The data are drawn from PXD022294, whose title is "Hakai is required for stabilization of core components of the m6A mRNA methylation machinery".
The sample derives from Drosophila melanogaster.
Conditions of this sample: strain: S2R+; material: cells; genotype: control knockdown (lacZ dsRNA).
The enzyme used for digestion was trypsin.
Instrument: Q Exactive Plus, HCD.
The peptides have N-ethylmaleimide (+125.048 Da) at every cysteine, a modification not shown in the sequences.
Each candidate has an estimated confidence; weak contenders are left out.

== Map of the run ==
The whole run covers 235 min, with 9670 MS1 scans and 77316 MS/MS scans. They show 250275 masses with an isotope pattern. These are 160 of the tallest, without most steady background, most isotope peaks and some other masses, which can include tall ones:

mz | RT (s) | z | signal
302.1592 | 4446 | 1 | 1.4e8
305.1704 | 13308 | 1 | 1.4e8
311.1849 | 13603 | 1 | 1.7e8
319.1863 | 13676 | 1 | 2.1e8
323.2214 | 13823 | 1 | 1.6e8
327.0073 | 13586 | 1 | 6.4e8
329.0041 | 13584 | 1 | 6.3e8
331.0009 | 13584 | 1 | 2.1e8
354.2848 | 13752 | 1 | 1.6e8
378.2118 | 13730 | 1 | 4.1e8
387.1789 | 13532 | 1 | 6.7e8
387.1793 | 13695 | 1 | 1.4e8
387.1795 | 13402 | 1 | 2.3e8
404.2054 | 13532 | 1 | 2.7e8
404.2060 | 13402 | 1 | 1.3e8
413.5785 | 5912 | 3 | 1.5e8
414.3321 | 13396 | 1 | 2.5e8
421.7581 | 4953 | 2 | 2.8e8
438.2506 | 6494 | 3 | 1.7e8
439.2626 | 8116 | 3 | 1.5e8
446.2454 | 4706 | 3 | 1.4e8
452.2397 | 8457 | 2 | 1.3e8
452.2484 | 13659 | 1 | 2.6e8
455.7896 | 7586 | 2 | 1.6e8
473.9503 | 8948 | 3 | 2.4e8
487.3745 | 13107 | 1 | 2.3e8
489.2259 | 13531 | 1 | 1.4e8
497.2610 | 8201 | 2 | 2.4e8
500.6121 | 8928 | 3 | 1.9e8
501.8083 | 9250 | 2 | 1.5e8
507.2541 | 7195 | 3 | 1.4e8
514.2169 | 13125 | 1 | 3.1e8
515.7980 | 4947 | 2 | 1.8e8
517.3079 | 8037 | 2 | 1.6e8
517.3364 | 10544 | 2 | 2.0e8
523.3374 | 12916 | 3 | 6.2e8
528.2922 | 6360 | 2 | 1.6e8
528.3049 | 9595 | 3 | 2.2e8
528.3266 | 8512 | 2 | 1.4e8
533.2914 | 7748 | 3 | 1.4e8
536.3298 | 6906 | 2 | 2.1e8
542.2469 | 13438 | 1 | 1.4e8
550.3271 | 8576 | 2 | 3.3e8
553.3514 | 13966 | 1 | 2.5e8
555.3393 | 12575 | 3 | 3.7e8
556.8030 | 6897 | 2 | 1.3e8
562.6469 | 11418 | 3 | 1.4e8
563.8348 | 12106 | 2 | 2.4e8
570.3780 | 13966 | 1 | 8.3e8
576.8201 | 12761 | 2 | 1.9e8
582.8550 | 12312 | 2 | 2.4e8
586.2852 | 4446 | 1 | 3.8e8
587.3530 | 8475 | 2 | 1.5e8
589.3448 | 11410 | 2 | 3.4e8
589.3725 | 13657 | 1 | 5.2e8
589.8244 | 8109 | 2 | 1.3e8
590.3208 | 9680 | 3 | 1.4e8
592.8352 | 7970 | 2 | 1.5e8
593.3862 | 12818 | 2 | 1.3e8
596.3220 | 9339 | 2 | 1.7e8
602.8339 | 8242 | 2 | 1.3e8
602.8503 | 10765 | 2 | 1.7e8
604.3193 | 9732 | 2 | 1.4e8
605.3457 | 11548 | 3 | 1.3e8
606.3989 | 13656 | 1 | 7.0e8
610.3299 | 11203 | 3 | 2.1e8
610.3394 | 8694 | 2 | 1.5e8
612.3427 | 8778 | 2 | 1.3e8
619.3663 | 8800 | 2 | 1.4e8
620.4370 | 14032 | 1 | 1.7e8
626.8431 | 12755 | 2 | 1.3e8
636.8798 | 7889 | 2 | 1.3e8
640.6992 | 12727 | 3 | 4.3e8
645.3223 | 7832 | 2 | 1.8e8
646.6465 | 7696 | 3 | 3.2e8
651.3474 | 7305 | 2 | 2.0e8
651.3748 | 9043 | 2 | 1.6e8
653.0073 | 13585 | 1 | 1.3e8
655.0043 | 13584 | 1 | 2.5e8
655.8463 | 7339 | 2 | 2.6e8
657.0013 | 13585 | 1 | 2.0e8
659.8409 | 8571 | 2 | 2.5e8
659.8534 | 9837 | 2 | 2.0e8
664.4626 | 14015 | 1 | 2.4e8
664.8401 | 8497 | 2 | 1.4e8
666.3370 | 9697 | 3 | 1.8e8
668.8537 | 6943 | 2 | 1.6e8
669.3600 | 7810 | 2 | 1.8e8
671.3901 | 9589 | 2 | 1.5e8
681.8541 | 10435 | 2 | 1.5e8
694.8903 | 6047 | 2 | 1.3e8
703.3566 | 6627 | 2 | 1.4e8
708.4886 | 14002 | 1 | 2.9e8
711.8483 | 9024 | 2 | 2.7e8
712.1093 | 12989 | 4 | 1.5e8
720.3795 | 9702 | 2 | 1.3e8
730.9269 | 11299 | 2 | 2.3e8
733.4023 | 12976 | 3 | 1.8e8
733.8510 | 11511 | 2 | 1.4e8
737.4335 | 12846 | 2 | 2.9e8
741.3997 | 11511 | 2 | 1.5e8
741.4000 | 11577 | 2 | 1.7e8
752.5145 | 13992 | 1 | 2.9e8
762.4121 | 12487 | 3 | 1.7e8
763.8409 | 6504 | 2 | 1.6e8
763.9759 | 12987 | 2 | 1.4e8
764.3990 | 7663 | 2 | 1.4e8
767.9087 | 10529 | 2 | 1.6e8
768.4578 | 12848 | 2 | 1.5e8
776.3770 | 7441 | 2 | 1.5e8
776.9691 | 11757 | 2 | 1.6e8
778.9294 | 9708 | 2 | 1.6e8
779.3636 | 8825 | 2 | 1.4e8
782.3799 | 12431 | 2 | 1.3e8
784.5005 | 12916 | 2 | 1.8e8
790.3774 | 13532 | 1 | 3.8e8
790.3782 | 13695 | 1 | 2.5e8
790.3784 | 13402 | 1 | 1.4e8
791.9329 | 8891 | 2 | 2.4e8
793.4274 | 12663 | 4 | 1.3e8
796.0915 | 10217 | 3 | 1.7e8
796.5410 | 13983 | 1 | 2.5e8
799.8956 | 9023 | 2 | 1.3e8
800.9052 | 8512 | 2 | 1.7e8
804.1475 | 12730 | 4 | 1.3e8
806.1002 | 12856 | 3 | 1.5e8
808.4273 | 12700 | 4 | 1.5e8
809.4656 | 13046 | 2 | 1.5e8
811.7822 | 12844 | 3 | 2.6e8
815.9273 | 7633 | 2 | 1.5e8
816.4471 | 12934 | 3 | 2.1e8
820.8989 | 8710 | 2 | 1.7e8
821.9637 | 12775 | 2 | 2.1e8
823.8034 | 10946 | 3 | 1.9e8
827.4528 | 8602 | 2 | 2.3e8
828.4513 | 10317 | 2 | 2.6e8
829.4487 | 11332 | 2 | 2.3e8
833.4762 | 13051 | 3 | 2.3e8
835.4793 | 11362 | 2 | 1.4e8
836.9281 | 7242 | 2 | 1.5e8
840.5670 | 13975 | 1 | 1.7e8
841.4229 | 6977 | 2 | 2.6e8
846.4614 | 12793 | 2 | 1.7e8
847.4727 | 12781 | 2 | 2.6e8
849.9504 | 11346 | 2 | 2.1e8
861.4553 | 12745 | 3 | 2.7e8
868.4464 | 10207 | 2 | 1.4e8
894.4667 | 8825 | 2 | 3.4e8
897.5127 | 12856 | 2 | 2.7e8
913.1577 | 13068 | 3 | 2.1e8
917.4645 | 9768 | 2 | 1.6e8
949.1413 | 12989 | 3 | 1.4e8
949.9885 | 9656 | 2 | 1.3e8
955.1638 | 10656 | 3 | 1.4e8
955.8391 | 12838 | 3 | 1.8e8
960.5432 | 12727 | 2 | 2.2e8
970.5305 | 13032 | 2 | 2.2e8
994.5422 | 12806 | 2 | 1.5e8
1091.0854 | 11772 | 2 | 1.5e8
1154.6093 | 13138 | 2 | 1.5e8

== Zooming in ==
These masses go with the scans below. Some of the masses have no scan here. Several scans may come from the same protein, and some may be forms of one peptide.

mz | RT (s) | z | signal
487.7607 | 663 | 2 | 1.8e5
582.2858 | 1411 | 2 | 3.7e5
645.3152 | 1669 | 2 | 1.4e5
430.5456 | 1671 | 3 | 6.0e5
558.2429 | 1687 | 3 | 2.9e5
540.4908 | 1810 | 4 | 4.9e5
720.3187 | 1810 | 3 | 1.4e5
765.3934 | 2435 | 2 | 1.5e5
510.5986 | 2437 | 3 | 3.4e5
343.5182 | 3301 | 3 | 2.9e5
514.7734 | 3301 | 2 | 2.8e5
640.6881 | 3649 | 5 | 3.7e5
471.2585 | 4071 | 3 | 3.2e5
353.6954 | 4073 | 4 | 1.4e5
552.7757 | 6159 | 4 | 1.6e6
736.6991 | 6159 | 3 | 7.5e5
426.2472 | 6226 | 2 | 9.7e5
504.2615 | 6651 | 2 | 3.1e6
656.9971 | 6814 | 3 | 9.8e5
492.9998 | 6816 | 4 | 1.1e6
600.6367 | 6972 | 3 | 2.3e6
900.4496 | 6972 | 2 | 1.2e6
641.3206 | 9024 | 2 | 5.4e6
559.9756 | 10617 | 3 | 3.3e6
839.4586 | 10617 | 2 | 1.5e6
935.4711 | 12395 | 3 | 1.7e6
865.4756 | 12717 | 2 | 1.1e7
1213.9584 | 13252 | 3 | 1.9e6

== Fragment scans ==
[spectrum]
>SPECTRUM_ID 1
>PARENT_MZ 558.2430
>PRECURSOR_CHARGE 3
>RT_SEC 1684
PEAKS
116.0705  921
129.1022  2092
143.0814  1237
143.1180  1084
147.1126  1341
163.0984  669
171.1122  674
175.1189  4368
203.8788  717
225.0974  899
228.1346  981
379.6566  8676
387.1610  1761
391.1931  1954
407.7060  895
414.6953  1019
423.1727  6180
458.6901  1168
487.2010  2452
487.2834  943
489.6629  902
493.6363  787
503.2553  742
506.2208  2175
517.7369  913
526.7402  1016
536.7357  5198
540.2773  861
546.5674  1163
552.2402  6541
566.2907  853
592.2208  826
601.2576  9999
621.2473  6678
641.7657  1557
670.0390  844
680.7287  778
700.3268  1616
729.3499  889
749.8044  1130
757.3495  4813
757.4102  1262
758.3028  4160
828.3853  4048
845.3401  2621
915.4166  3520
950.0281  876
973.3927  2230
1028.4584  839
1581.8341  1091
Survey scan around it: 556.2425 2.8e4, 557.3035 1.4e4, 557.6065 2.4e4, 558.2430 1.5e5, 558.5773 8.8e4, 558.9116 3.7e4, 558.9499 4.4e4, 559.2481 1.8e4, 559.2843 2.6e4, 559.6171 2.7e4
Rank 1: RDDVDVGASHDDSER
Estimated confidence: near certain
Peak identities: 601.2576 = b5, 379.6566 = y6^2+, 621.2473 = y5, 552.2402 = precursor-18^3+, 423.1727 = y7^2+, 536.7357 = y10^2+, 757.3495 = b7, 175.1189 = y1, 758.3028 = y6, 828.3853 = b8, 915.4166 = b9, 845.3401 = y7, 487.2010 = y9^2+, 973.3927 = y9, 506.2208 = y4, 391.1931 = y3, 387.1610 = b3, 700.3268 = b6, 641.7657 = b12^2+, 458.6901 = y8^2+, 749.8044 = b14^2+, 414.6953 = b8^2+, 526.7402 = b10^2+, 228.1346 = int. VGA, 517.7369 = b10-18^2+, 225.0974 = int. SH, 729.3499 = a7

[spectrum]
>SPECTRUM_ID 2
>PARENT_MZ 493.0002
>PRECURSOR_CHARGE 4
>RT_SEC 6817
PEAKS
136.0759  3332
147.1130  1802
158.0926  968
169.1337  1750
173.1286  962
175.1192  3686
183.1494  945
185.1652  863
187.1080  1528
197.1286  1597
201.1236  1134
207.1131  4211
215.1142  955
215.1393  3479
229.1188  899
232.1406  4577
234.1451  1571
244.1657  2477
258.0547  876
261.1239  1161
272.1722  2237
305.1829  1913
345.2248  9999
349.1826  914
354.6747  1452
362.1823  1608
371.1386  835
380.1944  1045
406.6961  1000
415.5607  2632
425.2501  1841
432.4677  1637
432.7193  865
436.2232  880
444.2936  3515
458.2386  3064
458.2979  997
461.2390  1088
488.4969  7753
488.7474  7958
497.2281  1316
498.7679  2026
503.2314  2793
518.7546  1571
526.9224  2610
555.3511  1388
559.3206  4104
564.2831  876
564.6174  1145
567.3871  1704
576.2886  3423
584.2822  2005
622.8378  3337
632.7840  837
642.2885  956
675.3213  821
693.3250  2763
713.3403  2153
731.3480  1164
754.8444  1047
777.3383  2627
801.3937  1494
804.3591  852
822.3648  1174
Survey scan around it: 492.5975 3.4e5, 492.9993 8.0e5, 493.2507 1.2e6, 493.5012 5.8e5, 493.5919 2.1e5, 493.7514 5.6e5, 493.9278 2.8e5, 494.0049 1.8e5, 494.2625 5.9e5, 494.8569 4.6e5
Rank 1: ELHKFFHDCKDVLGR
Estimated confidence: near certain
Peak identities: 345.2248 = y3, 488.7474 = precursor-17^4+, 488.4969 = precursor-18^4+, 232.1406 = y2, 559.3206 = y5, 175.1192 = y1, 444.2936 = y4, 215.1393 = a2, 576.2886 = y13^3+, 458.2386 = y7^2+, 584.2822 = y9^2+, 432.4677 = y13^4+, 362.1823 = b3-18, 518.7546 = b8-18^2+, 731.3480 = y11^2+, 461.2390 = b7-18^2+, 380.1944 = b3, 158.0926 = y1-17, 215.1142 = y2-17, 432.7193 = y13^4+ 13C, 632.7840 = b9-18^2+

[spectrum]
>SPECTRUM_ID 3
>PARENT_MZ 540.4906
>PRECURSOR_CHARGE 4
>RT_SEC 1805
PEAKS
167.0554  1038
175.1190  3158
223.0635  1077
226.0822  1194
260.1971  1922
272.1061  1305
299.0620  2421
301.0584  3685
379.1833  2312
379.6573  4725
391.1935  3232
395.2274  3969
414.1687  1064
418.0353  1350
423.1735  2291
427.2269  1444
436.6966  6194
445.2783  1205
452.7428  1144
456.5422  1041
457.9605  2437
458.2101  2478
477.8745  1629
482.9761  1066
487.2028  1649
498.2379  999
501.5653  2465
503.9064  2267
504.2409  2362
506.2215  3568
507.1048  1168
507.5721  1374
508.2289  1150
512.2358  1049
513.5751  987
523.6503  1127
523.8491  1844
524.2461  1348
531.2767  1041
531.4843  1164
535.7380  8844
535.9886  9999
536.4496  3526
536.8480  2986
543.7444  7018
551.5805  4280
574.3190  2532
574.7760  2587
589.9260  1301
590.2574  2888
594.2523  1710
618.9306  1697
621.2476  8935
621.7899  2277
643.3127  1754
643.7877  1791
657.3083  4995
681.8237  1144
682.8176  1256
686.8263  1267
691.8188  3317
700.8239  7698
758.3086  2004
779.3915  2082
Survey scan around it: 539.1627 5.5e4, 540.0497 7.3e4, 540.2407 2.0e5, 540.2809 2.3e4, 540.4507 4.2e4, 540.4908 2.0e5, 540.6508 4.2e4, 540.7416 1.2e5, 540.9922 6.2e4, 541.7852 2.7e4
Rank 1: EAERRDDVDVGASHDDSER via the M+1 peak
Estimated confidence: near certain
Peak identities: 535.9886 = precursor-17^4+, 621.2476 = y5, 535.7380 = precursor-18^4+, 700.8239 = b13^2+, 543.7444 = b9^2+, 436.6966 = b7^2+, 657.3083 = b12^2+, 379.6573 = y6^2+, 551.5805 = b15^3+, 506.2215 = y4, 691.8188 = b13-18^2+, 391.1935 = y3, 175.1190 = y1, 590.2574 = b16^3+ 13C, 458.2101 = y16^4+ 13C, 457.9605 = y16^4+, 379.1833 = b6^2+, 423.1735 = y7^2+, 621.7899 = b11^2+, 758.3086 = y6, 643.7877 = y12^2+, 594.2523 = y11^2+, 618.9306 = b17^3+, 487.2028 = y9^2+, 589.9260 = b16^3+, 414.1687 = y7-18^2+

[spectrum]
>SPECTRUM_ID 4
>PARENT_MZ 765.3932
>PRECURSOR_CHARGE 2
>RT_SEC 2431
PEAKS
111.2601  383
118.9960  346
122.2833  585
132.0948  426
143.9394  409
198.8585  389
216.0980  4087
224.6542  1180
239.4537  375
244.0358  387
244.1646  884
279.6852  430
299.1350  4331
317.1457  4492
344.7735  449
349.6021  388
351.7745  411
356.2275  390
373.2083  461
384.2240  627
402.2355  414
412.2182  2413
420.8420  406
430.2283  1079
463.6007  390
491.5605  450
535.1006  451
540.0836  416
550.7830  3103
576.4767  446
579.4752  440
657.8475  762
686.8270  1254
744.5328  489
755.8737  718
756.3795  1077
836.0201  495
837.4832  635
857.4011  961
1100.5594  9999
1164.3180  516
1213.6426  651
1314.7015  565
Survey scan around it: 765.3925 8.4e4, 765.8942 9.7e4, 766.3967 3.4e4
Rank 1: SQTLPATSQKDEPK
Estimated confidence: very likely
Peak identities: 1100.5594 = y10, 317.1457 = b3, 299.1350 = b3-18, 216.0980 = b2, 550.7830 = y10^2+, 412.2182 = b4-18, 430.2283 = b4, 244.1646 = y2, 657.8475 = y12^2+, 1213.6426 = y11, 1314.7015 = y12, 373.2083 = y3, 402.2355 = a4

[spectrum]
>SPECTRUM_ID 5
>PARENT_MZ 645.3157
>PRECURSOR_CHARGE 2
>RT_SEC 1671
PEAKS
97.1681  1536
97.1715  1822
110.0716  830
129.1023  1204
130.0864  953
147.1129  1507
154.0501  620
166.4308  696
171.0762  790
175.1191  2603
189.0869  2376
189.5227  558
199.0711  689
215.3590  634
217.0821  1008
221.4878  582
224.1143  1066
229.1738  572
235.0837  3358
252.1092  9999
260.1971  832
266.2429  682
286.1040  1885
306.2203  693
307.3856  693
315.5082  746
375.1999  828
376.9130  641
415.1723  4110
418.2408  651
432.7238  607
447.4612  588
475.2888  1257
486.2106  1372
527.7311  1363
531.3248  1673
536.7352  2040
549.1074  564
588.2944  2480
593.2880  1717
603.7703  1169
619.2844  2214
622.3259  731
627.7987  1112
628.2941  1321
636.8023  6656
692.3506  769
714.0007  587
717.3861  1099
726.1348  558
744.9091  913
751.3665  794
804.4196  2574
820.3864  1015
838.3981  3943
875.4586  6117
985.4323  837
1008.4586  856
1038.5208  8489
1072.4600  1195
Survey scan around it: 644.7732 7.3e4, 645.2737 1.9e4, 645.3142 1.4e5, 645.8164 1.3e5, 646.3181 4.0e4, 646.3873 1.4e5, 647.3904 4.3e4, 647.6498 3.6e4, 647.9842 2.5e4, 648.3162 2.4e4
Rank 1: NHYASADIKDR
Estimated confidence: near certain
Peak identities: 252.1092 = b2, 1038.5208 = y9, 636.8023 = precursor-17^2+, 875.4586 = y8, 415.1723 = b3, 235.0837 = b2-17, 175.1191 = y1, 804.4196 = y7, 588.2944 = y10^2+, 531.3248 = y4, 486.2106 = b4, 717.3861 = y6, 224.1143 = a2, 110.0716 = Imm-H, 418.2408 = y3
Looks chimeric with: DTSM[+15.9949]SEM[+15.9949]SQLK, charge 2, m/z 644.77; its peaks: 147.1129 = y1, 217.0821 = b2, 260.1971 = y2, 475.2888 = y4, 622.3259 = y5, 751.3665 = y6, 838.3981 = y7, 985.4323 = y8, 1072.4600 = y9

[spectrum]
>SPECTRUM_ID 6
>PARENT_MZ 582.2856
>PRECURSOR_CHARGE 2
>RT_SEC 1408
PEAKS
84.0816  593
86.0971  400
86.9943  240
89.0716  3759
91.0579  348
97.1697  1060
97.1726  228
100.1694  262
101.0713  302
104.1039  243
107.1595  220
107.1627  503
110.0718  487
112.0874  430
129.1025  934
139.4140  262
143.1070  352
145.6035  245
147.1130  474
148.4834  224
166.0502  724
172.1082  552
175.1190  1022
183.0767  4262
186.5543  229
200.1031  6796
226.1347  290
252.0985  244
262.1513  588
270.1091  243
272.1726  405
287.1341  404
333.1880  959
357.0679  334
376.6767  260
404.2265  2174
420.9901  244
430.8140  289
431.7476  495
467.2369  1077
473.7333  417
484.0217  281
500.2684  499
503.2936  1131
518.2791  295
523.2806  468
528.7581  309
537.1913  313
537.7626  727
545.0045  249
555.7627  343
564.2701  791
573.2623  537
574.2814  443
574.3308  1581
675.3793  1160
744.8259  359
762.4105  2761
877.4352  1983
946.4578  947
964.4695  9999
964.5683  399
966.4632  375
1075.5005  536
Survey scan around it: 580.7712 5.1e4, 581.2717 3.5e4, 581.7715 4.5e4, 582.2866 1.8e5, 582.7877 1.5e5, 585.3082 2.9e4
Rank 1: AQSDSTAVAASR
Estimated confidence: near certain
Peak identities: 964.4695 = y10, 200.1031 = b2, 183.0767 = b2-17, 762.4105 = y8, 404.2265 = y4, 877.4352 = y9, 574.3308 = y6, 675.3793 = y7, 503.2936 = y5, 175.1190 = y1, 333.1880 = y3, 946.4578 = y10-18, 537.7626 = y11-18^2+, 262.1513 = y2, 172.1082 = a2, 1075.5005 = y11-17, 112.0874 = Imm-R-17, 473.7333 = y10-18^2+, 287.1341 = b3, 101.0713 = Imm-Q, 270.1091 = b3-17

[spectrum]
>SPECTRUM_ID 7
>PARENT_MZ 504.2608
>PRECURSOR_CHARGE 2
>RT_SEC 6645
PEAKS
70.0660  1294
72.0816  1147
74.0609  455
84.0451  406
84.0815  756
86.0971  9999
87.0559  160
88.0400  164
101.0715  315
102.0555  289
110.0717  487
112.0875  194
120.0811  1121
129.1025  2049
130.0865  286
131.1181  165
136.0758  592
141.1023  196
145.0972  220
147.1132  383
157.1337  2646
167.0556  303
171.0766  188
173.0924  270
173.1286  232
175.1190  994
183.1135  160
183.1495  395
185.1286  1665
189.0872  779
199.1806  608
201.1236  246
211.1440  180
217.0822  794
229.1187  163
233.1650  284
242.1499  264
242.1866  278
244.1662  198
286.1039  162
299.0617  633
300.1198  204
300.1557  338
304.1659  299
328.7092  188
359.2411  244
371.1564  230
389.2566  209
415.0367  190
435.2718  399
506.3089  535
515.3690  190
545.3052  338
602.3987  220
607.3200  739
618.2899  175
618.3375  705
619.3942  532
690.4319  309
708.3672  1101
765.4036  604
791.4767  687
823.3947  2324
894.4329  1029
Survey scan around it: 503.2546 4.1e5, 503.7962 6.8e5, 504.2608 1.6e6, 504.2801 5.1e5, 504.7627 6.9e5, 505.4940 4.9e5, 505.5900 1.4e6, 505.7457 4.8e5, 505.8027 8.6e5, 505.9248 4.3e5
Rank 1: LADTGDLFR
Estimated confidence: near certain
Peak identities: 86.0971 = Imm-L/I, 157.1337 = a2, 823.3947 = y7, 185.1286 = b2, 120.0811 = Imm-F, 708.3672 = y6, 894.4329 = y8, 175.1190 = y1, 607.3200 = y5, 74.0609 = Imm-T, 435.2718 = y3, 300.1557 = b3, 304.1659 = y5^2+, 201.1236 = int. DL-28, 112.0875 = Imm-R-17, 88.0400 = Imm-D, 229.1187 = int. DL
Looks chimeric with: SETALFIAR, charge 2, m/z 504.28; its peaks: 217.0822 = b2, 359.2411 = y3, 506.3089 = y4, 619.3942 = y5, 690.4319 = y6, 791.4767 = y7

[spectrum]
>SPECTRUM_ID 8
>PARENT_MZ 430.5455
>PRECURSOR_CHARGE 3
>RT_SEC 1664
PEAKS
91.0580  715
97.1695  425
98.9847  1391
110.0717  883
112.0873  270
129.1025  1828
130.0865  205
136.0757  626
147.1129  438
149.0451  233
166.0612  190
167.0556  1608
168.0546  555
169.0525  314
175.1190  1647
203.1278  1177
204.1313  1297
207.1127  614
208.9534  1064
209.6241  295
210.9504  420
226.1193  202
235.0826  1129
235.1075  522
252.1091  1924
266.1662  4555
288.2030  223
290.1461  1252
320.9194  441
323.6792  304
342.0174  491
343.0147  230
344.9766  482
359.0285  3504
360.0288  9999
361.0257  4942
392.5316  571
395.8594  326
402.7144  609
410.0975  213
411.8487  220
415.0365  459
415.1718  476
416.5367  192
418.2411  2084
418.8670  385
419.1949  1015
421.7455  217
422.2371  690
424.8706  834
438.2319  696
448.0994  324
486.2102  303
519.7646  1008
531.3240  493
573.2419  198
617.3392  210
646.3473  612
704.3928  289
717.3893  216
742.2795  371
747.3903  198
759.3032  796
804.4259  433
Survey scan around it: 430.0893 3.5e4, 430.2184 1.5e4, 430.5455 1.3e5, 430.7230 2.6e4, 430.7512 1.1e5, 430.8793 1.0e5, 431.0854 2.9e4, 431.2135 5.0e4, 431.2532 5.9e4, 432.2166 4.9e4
The same neutral mass as scan 5, in a different charge state and at about the same time. Shared peaks include scan 5's b2, b3, b4, y1, y3, y4, y6 and y7.
Rank 1: NHYASADIKDR
Estimated confidence: near certain
Peak identities: 266.1662 = y4^2+, 418.2411 = y3, 252.1091 = b2, 175.1190 = y1, 290.1461 = y2, 235.0826 = b2-17, 519.7646 = y9^2+, 110.0717 = Imm-H, 424.8706 = precursor-17^3+, 759.3032 = b7, 438.2319 = y8^2+, 136.0757 = Imm-Y, 646.3473 = y5, 402.7144 = y7^2+, 392.5316 = y10^3+, 531.3240 = y4, 415.1718 = b3, 804.4259 = y7, 742.2795 = b7-17, 323.6792 = y5^2+, 486.2102 = b4, 209.6241 = y3^2+, 112.0873 = Imm-R-17, 717.3893 = y6, 573.2419 = b5

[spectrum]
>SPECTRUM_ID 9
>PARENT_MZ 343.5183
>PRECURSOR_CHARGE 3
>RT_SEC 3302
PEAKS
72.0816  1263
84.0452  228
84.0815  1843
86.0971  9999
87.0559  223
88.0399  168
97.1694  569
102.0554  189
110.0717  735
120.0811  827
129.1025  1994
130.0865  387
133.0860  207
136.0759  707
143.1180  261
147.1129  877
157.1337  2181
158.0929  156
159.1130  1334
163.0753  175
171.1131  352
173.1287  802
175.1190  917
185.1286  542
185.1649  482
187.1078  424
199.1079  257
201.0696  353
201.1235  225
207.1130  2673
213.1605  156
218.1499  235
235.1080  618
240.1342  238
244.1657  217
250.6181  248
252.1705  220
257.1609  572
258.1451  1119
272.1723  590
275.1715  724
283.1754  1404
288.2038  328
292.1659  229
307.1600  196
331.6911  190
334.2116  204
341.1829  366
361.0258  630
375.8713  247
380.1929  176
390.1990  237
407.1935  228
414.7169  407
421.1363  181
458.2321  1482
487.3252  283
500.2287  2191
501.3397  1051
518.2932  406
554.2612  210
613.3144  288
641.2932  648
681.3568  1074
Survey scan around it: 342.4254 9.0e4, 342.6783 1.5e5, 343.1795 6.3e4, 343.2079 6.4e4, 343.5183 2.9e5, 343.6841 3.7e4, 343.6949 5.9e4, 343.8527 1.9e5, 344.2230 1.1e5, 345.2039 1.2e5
Rank 1: ISFYKDQK
Estimated confidence: near certain
Peak identities: 86.0971 = Imm-L/I, 207.1130 = int. SF-28, 129.1025 = y1-18, 84.0815 = Imm-K-17, 458.2321 = y7^2+, 258.1451 = y2-17, 681.3568 = y5, 147.1129 = y1, 120.0811 = Imm-F, 173.1287 = a2, 275.1715 = y2, 136.0759 = Imm-Y, 235.1080 = int. SF, 257.1609 = y2-18, 414.7169 = y6^2+, 518.2932 = y4, 130.0865 = y1-17, 341.1829 = y5^2+, 390.1990 = y3, 292.1659 = int. YK, 84.0452 = Imm-Q-17, 407.1935 = int. YKD, 201.1235 = b2, 554.2612 = int. FYKD, 88.0399 = Imm-D

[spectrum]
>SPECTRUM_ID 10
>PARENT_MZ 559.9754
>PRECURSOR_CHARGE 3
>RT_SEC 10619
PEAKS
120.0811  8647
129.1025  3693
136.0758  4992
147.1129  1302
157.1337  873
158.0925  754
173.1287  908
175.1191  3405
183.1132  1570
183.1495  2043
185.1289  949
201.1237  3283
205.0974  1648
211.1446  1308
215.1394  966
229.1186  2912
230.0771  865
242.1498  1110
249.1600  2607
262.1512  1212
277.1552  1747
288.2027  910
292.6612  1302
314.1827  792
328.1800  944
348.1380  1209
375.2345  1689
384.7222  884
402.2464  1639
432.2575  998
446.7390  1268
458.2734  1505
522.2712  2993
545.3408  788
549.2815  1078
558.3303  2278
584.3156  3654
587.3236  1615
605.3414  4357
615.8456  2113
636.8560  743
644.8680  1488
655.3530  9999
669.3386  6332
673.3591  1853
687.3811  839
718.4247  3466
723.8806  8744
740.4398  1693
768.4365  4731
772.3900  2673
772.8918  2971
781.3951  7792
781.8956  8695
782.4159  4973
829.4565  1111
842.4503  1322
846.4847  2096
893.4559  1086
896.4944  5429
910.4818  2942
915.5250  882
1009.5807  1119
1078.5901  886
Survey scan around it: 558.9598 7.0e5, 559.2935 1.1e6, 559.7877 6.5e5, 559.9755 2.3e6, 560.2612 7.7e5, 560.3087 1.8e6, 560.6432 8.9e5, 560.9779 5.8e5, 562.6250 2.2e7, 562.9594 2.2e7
Rank 1: ARLNEALQLFM[+15.9949]LSR
Estimated confidence: near certain
Peak identities: 655.3530 = b6, 120.0811 = Imm-F, 669.3386 = y5, 896.4944 = b8, 782.4159 = y6, 768.4365 = b7, 605.3414 = y5-64, 584.3156 = b5, 718.4247 = y6-64, 175.1191 = y1, 522.2712 = y4, 910.4818 = y7, 846.4847 = y7-64, 740.4398 = a7, 375.2345 = y3, 458.2734 = y4-64, 292.6612 = b5^2+, 446.7390 = y7-18^2+, 262.1512 = y2, 1009.5807 = b9, 893.4559 = y7-17, 328.1800 = b6^2+, 384.7222 = b7^2+, 158.0925 = y1-17

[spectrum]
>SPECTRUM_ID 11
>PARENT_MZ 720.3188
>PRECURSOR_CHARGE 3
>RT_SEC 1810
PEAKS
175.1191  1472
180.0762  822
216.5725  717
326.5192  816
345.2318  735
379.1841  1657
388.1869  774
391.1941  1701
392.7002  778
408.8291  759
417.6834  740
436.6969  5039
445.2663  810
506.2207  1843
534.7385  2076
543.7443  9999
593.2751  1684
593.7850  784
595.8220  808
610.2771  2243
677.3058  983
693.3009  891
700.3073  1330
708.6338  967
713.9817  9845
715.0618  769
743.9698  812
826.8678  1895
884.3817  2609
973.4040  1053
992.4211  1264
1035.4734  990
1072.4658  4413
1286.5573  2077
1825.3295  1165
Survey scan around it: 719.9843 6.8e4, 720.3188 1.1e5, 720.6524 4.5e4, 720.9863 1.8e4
Rank 1: EAERRDDVDVGASHDDSER via the M+1 peak
Estimated confidence: very likely
Peak identities: 543.7443 = b9^2+, 713.9817 = precursor-18^3+, 436.6969 = b7^2+, 1072.4658 = y10, 884.3817 = b16^2+, 610.2771 = y16^3+, 1286.5573 = y12, 534.7385 = b9-18^2+, 826.8678 = b15^2+, 506.2207 = y4, 391.1941 = y3, 593.2751 = b10^2+, 379.1841 = b6^2+, 175.1191 = y1, 992.4211 = b18^2+, 973.4040 = y9

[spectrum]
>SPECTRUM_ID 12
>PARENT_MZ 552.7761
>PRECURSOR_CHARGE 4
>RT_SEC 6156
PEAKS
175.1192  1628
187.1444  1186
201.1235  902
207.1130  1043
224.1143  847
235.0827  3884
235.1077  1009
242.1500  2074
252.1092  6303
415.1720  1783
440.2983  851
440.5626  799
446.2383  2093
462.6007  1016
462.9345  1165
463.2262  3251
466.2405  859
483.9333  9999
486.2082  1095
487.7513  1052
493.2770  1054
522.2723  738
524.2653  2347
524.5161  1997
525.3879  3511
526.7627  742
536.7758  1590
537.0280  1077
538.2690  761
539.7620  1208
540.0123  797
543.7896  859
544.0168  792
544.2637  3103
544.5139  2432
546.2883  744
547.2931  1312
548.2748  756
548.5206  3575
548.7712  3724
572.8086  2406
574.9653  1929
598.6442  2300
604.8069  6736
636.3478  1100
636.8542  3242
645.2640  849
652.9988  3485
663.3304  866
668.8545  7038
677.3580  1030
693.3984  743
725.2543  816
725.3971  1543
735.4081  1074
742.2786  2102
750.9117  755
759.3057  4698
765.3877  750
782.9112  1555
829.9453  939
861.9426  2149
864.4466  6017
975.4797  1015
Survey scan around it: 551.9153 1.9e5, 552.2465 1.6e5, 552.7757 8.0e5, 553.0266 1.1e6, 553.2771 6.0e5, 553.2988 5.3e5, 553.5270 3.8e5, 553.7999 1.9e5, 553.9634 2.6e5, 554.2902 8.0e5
Against scan 5, this peptide measures about 918.46 Da heavier. The peaks in common include that scan's b2, b3, b4 and y1.
Rank 1: NHYASADIKDRLM[+15.9949]TLSNSR
Estimated confidence: near certain
Peak identities: 483.9333 = y12^3+, 668.8545 = y11^2+, 604.8069 = y10^2+, 252.1092 = b2, 759.3057 = b7, 235.0827 = b2-17, 548.7712 = precursor-17^4+ 13C, 548.5206 = precursor-17^4+, 652.9988 = y17^3+, 463.2262 = y4, 636.8542 = y11-64^2+, 572.8086 = y10-64^2+, 524.2653 = y18^4+, 598.6442 = y16^3+, 861.9426 = y15^2+, 742.2786 = b7-17, 446.2383 = y11^3+, 524.5161 = y18^4+ 13C, 574.9653 = y15^3+, 415.1720 = b3, 175.1192 = y1, 536.7758 = precursor-64^4+, 782.9112 = y13^2+, 725.3971 = y12^2+, 547.2931 = y9^2+, 486.2082 = b4, 537.0280 = precursor-64^4+ 13C, 207.1130 = int. YA-28, 677.3580 = y6, 235.1077 = int. YA, 829.9453 = y15-64^2+, 201.1235 = int. LS, 224.1143 = a2, 548.2748 = precursor-18^4+, 750.9117 = y13-64^2+, 693.3984 = y12-64^2+, 522.2723 = y13^3+

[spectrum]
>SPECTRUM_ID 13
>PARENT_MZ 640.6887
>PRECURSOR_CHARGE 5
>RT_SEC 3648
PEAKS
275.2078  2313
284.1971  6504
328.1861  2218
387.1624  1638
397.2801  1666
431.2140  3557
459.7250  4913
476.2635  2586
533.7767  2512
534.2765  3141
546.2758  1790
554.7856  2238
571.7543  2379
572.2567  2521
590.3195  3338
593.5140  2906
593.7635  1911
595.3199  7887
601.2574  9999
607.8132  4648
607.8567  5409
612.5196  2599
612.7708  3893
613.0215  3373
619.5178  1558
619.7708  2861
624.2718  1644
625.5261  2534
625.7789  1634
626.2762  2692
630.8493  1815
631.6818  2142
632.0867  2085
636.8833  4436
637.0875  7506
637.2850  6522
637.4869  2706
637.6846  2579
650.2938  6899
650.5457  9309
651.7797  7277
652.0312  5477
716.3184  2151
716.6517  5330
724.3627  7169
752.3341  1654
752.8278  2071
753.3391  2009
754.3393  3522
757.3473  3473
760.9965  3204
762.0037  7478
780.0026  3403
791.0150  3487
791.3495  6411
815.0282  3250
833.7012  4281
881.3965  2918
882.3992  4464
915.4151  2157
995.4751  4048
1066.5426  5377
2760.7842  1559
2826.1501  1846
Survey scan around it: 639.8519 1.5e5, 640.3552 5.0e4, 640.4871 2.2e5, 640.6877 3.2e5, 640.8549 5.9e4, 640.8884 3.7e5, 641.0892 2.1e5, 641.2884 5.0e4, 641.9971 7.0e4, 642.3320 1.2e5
Rank 1: RDDVDVGASHDDSERGGTPGAGEGHEGYVTR via the M+1 peak
Estimated confidence: very likely
Peak identities: 601.2574 = b5, 595.3199 = y5, 637.0875 = precursor-17^5+, 762.0037 = y22^3+, 724.3627 = y6, 637.2850 = precursor-17^5+ 13C, 791.3495 = y23^3+ 13C, 716.6517 = y21^3+ 13C, 459.7250 = y8^2+, 636.8833 = precursor-18^5+, 833.7012 = y25^3+, 431.2140 = y7^2+, 791.0150 = y23^3+, 757.3473 = b7, 780.0026 = b24^3+, 760.9965 = b23^3+, 637.4869 = precursor-17^5+ 13C2, 637.6846 = precursor-17^5+ 13C3, 915.4151 = b9, 716.3184 = y21^3+, 387.1624 = b3

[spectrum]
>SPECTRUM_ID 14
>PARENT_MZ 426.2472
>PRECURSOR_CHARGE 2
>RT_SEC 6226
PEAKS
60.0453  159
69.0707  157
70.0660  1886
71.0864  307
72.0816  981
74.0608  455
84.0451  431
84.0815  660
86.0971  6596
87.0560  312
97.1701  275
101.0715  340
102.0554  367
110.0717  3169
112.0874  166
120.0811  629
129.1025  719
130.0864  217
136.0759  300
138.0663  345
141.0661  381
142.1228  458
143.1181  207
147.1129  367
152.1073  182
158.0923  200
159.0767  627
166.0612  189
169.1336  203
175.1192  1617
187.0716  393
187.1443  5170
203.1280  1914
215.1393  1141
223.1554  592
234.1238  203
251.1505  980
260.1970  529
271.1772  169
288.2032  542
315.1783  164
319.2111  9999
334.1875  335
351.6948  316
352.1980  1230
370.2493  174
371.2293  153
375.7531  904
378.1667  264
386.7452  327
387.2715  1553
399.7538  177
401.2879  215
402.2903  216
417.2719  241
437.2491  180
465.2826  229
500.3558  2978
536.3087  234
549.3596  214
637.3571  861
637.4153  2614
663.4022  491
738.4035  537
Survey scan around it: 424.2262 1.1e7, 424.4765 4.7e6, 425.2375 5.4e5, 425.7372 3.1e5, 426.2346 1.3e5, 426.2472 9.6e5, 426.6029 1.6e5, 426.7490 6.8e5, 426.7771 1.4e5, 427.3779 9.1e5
Rank 1: LTTFELK
Estimated confidence: very likely
Peak identities: 86.0971 = Imm-L/I, 187.1443 = a2, 215.1393 = b2, 637.3571 = y5, 129.1025 = y1-18, 84.0815 = Imm-K-17, 120.0811 = Imm-F, 738.4035 = y6, 260.1970 = y2, 74.0608 = Imm-T, 84.0451 = Imm-E-18, 102.0554 = Imm-E, 147.1129 = y1, 378.1667 = int. TFE, 536.3087 = y4, 130.0864 = y1-17, 371.2293 = y3-18

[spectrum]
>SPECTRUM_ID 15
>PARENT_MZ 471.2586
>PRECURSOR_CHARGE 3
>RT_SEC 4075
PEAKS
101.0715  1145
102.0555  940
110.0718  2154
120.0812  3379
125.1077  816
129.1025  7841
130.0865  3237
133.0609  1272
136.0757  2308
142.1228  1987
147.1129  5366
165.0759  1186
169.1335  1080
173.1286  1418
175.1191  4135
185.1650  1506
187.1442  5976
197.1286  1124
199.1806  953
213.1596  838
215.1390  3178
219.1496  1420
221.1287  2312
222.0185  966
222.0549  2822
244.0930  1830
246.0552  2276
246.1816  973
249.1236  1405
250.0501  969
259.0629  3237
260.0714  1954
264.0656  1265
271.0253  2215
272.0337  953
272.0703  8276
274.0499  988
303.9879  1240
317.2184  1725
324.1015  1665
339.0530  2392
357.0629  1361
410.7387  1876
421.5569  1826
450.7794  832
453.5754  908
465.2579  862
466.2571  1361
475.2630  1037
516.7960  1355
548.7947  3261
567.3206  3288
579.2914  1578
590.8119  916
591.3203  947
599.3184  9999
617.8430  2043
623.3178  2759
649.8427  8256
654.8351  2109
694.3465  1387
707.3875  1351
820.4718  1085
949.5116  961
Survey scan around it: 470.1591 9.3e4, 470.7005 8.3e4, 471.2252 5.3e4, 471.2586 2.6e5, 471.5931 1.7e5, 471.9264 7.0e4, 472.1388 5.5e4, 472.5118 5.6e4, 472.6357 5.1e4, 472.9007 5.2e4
Compared with scan 14, the neutral mass is about 560.27 Da heavier. Shared peaks include scan 14's b2. Shifted by that mass: that scan's y1 to 707.3875 (y5 here), y2 to 820.4718 (y6 here).
Rank 1: LTTFELKEM[+15.9949]KR
Estimated confidence: near certain
Peak identities: 599.3184 = y9^2+, 649.8427 = y10^2+, 187.1442 = a2, 175.1191 = y1, 120.0812 = Imm-F, 567.3206 = y9-64^2+, 548.7947 = y8^2+, 215.1390 = b2, 617.8430 = y10-64^2+, 410.7387 = y6^2+, 579.2914 = y4, 466.2571 = y7-18^2+, 516.7960 = y8-64^2+, 707.3875 = y5, 197.1286 = b2-18, 820.4718 = y6, 475.2630 = y7^2+, 949.5116 = y7, 102.0555 = Imm-E, 465.2579 = precursor-18^3+

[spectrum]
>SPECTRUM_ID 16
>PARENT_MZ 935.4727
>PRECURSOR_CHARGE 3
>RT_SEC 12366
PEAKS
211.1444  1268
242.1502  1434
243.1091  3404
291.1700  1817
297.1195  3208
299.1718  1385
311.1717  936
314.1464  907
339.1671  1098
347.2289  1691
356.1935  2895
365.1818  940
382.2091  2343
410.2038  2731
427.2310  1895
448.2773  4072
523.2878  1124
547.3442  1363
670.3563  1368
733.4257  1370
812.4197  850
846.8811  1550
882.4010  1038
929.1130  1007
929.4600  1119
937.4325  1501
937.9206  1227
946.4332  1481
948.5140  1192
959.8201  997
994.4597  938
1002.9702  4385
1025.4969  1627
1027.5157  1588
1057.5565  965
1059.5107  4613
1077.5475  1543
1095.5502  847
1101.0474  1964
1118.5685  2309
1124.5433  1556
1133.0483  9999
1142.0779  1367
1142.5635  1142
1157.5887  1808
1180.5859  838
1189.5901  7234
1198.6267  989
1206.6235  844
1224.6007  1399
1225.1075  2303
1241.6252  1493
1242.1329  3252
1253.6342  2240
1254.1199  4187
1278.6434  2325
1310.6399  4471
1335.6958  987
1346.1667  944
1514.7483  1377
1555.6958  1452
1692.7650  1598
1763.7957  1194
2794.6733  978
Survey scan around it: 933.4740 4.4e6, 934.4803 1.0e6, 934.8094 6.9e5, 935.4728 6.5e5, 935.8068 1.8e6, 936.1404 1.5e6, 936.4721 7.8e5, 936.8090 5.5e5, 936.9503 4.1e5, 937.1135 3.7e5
Rank 1: LANGALFLLQAHDDTEM[+15.9949]SQWVTSLK
Estimated confidence: near certain
Peak identities: 1133.0483 = y19^2+, 1189.5901 = y20^2+, 1059.5107 = y18^2+, 1310.6399 = y23^2+, 1002.9702 = y17^2+, 448.2773 = y4, 243.1091 = int. ANG, 356.1935 = b4, 410.2038 = b5-17, 1278.6434 = y23-64^2+, 1225.1075 = y21^2+, 1101.0474 = y19-64^2+, 427.2310 = b5, 1157.5887 = y20-64^2+, 347.2289 = y3, 1692.7650 = y14, 1027.5157 = y18-64^2+, 1124.5433 = y19-17^2+, 846.8811 = y14^2+, 1077.5475 = y9-18, 937.4325 = y16-18^2+, 946.4332 = y16^2+, 1555.6958 = y13, 242.1502 = int. LQ, 1224.6007 = y10, 299.1718 = b3, 733.4257 = y6, 670.3563 = b7-17, 547.3442 = y5, 937.9206 = y16-17^2+, 1763.7957 = y15, 948.5140 = y8, 523.2878 = b6-17, 929.4600 = precursor-18^3+, 339.1671 = b4-17, 882.4010 = y15^2+, 1346.1667 = y24^2+, 994.4597 = y17-17^2+, 314.1464 = int. ANGA, 1095.5502 = y9, 1180.5859 = y20-18^2+

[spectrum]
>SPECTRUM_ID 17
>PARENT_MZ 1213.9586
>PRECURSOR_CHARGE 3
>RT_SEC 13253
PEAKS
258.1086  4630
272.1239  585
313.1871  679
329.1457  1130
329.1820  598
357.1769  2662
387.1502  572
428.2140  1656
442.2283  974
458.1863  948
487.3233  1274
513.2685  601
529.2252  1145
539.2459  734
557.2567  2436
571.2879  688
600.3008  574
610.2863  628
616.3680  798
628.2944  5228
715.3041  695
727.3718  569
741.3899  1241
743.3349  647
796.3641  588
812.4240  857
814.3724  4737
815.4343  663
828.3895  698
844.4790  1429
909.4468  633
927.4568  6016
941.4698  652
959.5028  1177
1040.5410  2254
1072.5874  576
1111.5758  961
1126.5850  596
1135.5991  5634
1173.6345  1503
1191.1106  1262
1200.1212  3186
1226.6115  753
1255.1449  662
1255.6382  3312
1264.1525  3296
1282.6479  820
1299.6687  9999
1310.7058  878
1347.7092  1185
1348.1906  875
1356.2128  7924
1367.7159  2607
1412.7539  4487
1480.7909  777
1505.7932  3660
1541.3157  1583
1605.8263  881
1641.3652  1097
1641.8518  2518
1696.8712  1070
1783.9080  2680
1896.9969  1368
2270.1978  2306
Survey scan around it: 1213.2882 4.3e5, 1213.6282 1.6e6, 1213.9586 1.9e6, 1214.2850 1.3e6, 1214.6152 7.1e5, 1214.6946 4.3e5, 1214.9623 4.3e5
Rank 1: DAAVAEAWLIAQEPYLLSSELGHTIDEVENLIK via the M+2 peak
Estimated confidence: near certain
Peak identities: 1299.6687 = y23^2+, 1356.2128 = y24^2+, 927.4568 = b9, 1135.5991 = y20^2+, 628.2944 = b7, 814.3724 = b8, 258.1086 = b3, 1412.7539 = y25^2+, 1505.7932 = y26^2+, 1255.6382 = y22-17^2+, 1264.1525 = y22^2+, 1200.1212 = y21^2+, 1783.9080 = y16, 357.1769 = b4, 1367.7159 = y12, 557.2567 = b6, 2270.1978 = y20, 1040.5410 = b10, 428.2140 = b5, 1541.3157 = y27^2+, 1173.6345 = y10, 844.4790 = y7, 1896.9969 = y17, 487.3233 = y4, 1191.1106 = y21-18^2+, 1347.7092 = y24-17^2+, 959.5028 = y8, 329.1457 = int. AQE, 1641.3652 = y29^2+, 1696.8712 = y15, 442.2283 = int. IAQE, 1111.5758 = b11, 1605.8263 = y28^2+, 1310.7058 = y11, 616.3680 = y5, 1480.7909 = y13, 539.2459 = b6-18, 313.1871 = int. IAQ, 1255.1449 = y22-18^2+, 909.4468 = b9-18, 610.2863 = b7-18, 329.1820 = a4, 1126.5850 = y20-18^2+, 796.3641 = b8-18, 272.1239 = int. AEA, 1072.5874 = y9, 600.3008 = a7

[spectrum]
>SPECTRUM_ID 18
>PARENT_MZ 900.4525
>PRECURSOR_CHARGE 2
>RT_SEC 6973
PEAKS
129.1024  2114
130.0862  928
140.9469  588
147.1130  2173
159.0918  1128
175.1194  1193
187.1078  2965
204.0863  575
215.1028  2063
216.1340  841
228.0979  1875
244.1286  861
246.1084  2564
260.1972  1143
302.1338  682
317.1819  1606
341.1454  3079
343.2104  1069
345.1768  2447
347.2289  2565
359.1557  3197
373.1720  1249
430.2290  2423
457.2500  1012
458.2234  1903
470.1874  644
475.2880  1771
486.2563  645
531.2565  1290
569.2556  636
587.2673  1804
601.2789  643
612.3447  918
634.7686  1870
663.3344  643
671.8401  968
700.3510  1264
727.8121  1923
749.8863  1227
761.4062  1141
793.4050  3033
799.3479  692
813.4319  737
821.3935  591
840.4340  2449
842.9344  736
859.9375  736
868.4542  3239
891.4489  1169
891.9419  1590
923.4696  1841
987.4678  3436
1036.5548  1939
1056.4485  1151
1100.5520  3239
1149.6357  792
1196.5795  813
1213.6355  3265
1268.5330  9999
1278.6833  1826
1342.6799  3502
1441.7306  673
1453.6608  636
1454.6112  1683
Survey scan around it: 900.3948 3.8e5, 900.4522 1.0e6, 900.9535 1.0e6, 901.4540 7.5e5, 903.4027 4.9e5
Rank 1: DVSGVELLM[+15.9949]NNHQSLK
Estimated confidence: near certain
Peak identities: 1342.6799 = y11, 987.4678 = y8, 1213.6355 = y10, 868.4542 = precursor-64^2+, 1100.5520 = y9, 359.1557 = b4, 341.1454 = b4-18, 793.4050 = y14^2+, 187.1078 = a2, 347.2289 = y3, 840.4340 = y7, 430.2290 = a5, 147.1130 = y1, 129.1024 = y1-18, 215.1028 = b2, 1036.5548 = y9-64, 458.2234 = b5, 923.4696 = y8-64, 1278.6833 = y11-64, 587.2673 = b6, 475.2880 = y4, 891.9419 = precursor-17^2+, 700.3510 = b7, 373.1720 = int. SGVE, 749.8863 = y13^2+, 891.4489 = precursor-18^2+, 260.1972 = y2, 761.4062 = y14-64^2+, 671.8401 = y11^2+, 130.0862 = y1-17, 612.3447 = y5, 244.1286 = int. VSG, 1149.6357 = y10-64, 813.4319 = b8, 842.9344 = y15^2+, 302.1338 = b3, 663.3344 = y11-17^2+, 1453.6608 = b13, 569.2556 = b6-18

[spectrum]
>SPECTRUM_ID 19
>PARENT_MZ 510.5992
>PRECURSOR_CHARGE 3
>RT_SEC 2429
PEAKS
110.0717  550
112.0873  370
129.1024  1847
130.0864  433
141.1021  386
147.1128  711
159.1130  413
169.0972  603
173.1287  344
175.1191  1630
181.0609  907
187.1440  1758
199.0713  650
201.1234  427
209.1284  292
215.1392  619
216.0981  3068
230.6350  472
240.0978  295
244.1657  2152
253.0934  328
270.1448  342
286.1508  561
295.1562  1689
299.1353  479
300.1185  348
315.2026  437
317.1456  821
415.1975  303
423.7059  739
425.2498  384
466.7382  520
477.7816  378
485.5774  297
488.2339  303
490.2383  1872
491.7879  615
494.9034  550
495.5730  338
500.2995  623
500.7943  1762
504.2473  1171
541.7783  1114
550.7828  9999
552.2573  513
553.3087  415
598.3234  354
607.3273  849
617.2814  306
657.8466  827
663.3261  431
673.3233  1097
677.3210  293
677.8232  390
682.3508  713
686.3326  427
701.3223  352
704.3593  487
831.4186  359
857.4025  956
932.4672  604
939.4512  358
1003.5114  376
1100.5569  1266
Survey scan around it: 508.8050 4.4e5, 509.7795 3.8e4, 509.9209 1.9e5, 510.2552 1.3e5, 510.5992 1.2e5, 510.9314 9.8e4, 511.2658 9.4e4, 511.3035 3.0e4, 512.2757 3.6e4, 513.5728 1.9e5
Same neutral mass as scan 4, at another charge and at about the same time. The peaks in common include scan 4's b2, b3, y2, y10, y10^2+ and y12^2+.
Rank 1: SQTLPATSQKDEPK
Estimated confidence: near certain
Peak identities: 550.7828 = y10^2+, 216.0981 = b2, 244.1657 = y2, 129.1024 = y1-18, 187.1440 = int. TL-28, 1100.5569 = y10, 541.7783 = y10-18^2+, 607.3273 = y11^2+, 657.8466 = y12^2+, 317.1456 = b3, 147.1128 = y1, 199.0713 = b2-17, 215.1392 = int. TL, 932.4672 = y8, 169.0972 = int. PA, 466.7382 = y8^2+, 299.1353 = b3-18, 130.0864 = y1-17, 141.1021 = int. PA-28, 1003.5114 = y9, 831.4186 = y7, 598.3234 = b6, 300.1185 = b3-17, 270.1448 = int. PAT, 488.2339 = y4

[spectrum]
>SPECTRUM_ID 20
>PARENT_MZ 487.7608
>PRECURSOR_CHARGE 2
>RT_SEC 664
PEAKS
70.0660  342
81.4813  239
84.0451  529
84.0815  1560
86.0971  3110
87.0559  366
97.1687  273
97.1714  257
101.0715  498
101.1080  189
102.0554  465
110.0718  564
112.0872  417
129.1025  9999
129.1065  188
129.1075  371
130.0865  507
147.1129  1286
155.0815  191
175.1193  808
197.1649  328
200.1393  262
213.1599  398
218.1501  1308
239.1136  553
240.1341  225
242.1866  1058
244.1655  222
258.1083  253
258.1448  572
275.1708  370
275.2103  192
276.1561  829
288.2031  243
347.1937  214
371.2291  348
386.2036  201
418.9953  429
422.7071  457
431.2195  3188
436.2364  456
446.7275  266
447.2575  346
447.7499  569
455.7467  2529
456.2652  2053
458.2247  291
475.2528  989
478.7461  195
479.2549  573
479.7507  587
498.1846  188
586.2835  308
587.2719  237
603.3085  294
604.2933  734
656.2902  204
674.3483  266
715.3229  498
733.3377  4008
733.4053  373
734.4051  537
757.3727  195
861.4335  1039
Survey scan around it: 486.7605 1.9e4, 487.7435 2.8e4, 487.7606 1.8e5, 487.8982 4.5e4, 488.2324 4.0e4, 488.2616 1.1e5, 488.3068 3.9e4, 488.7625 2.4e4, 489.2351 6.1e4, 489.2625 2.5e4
Rank 1: IKEEQEAK
Estimated confidence: near certain
Peak identities: 129.1025 = y1-18, 733.3377 = y6, 431.2195 = y7^2+, 86.0971 = Imm-L/I, 84.0815 = Imm-K-17, 218.1501 = y2, 147.1129 = y1, 242.1866 = b2, 861.4335 = y7, 475.2528 = y4, 604.2933 = y5, 84.0451 = Imm-E-18, 130.0865 = y1-17, 101.0715 = Imm-Q, 715.3229 = y6-18, 102.0554 = Imm-E, 422.7071 = y7-17^2+, 371.2291 = b3, 586.2835 = y5-18, 458.2247 = y4-17, 200.1393 = y2-18, 587.2719 = y5-17, 347.1937 = y3, 757.3727 = b6, 101.1080 = Imm-K

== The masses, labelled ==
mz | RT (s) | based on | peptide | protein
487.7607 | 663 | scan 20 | IKEEQEAK | beta-Spec
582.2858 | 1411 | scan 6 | AQSDSTAVAASR | beta-Spec
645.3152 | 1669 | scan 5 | NHYASADIKDR | beta-Spec
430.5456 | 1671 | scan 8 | NHYASADIKDR | beta-Spec
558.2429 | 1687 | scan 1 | RDDVDVGASHDDSER | beta-Spec
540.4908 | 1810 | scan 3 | EAERRDDVDVGASHDDSER via the M+1 peak | beta-Spec
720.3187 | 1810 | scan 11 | EAERRDDVDVGASHDDSER via the M+1 peak | beta-Spec
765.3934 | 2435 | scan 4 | SQTLPATSQKDEPK | beta-Spec
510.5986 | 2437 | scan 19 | SQTLPATSQKDEPK | beta-Spec
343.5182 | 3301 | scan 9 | ISFYKDQK | beta-Spec
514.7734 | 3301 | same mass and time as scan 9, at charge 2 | ISFYKDQK | beta-Spec
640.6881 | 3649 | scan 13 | RDDVDVGASHDDSERGGTPGAGEGHEGYVTR via the M+1 peak | beta-Spec
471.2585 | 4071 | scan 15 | LTTFELKEM[+15.9949]KR | beta-Spec
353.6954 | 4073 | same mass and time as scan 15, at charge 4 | LTTFELKEM[+15.9949]KR | beta-Spec
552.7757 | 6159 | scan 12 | NHYASADIKDRLM[+15.9949]TLSNSR | beta-Spec
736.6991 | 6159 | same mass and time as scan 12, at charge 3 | NHYASADIKDRLM[+15.9949]TLSNSR | beta-Spec
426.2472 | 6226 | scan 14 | LTTFELK | beta-Spec
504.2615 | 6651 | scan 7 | LADTGDLFR | beta-Spec
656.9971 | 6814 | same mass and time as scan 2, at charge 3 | ELHKFFHDCKDVLGR | beta-Spec
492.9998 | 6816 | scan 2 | ELHKFFHDCKDVLGR | beta-Spec
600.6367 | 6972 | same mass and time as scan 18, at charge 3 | DVSGVELLM[+15.9949]NNHQSLK | beta-Spec
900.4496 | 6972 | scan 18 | DVSGVELLM[+15.9949]NNHQSLK | beta-Spec
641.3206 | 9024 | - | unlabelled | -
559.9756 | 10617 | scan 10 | ARLNEALQLFM[+15.9949]LSR | beta-Spec
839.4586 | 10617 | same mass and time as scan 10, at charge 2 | ARLNEALQLFM[+15.9949]LSR | beta-Spec
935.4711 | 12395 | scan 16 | LANGALFLLQAHDDTEM[+15.9949]SQWVTSLK | beta-Spec
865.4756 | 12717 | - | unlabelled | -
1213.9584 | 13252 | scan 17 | DAAVAEAWLIAQEPYLLSSELGHTIDEVENLIK via the M+2 peak | beta-Spec

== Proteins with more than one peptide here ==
- Scans 1, 2, 3, 4, 5, 6, 7, 8, 9, 10, 11, 12, 13, 14, 15, 16, 17, 18, 19 and 20: 17 peptides of Spectrin beta chain (beta-Spec, Q00963). These scans cover residues 1693-1706, 1807-1821, 1908-1916, 1943-1958, 1982-2000, 2026-2058, 2080-2090, 2103-2110, 2122-2156, 2184-2191 and 2231-2281 of its 2291 residues.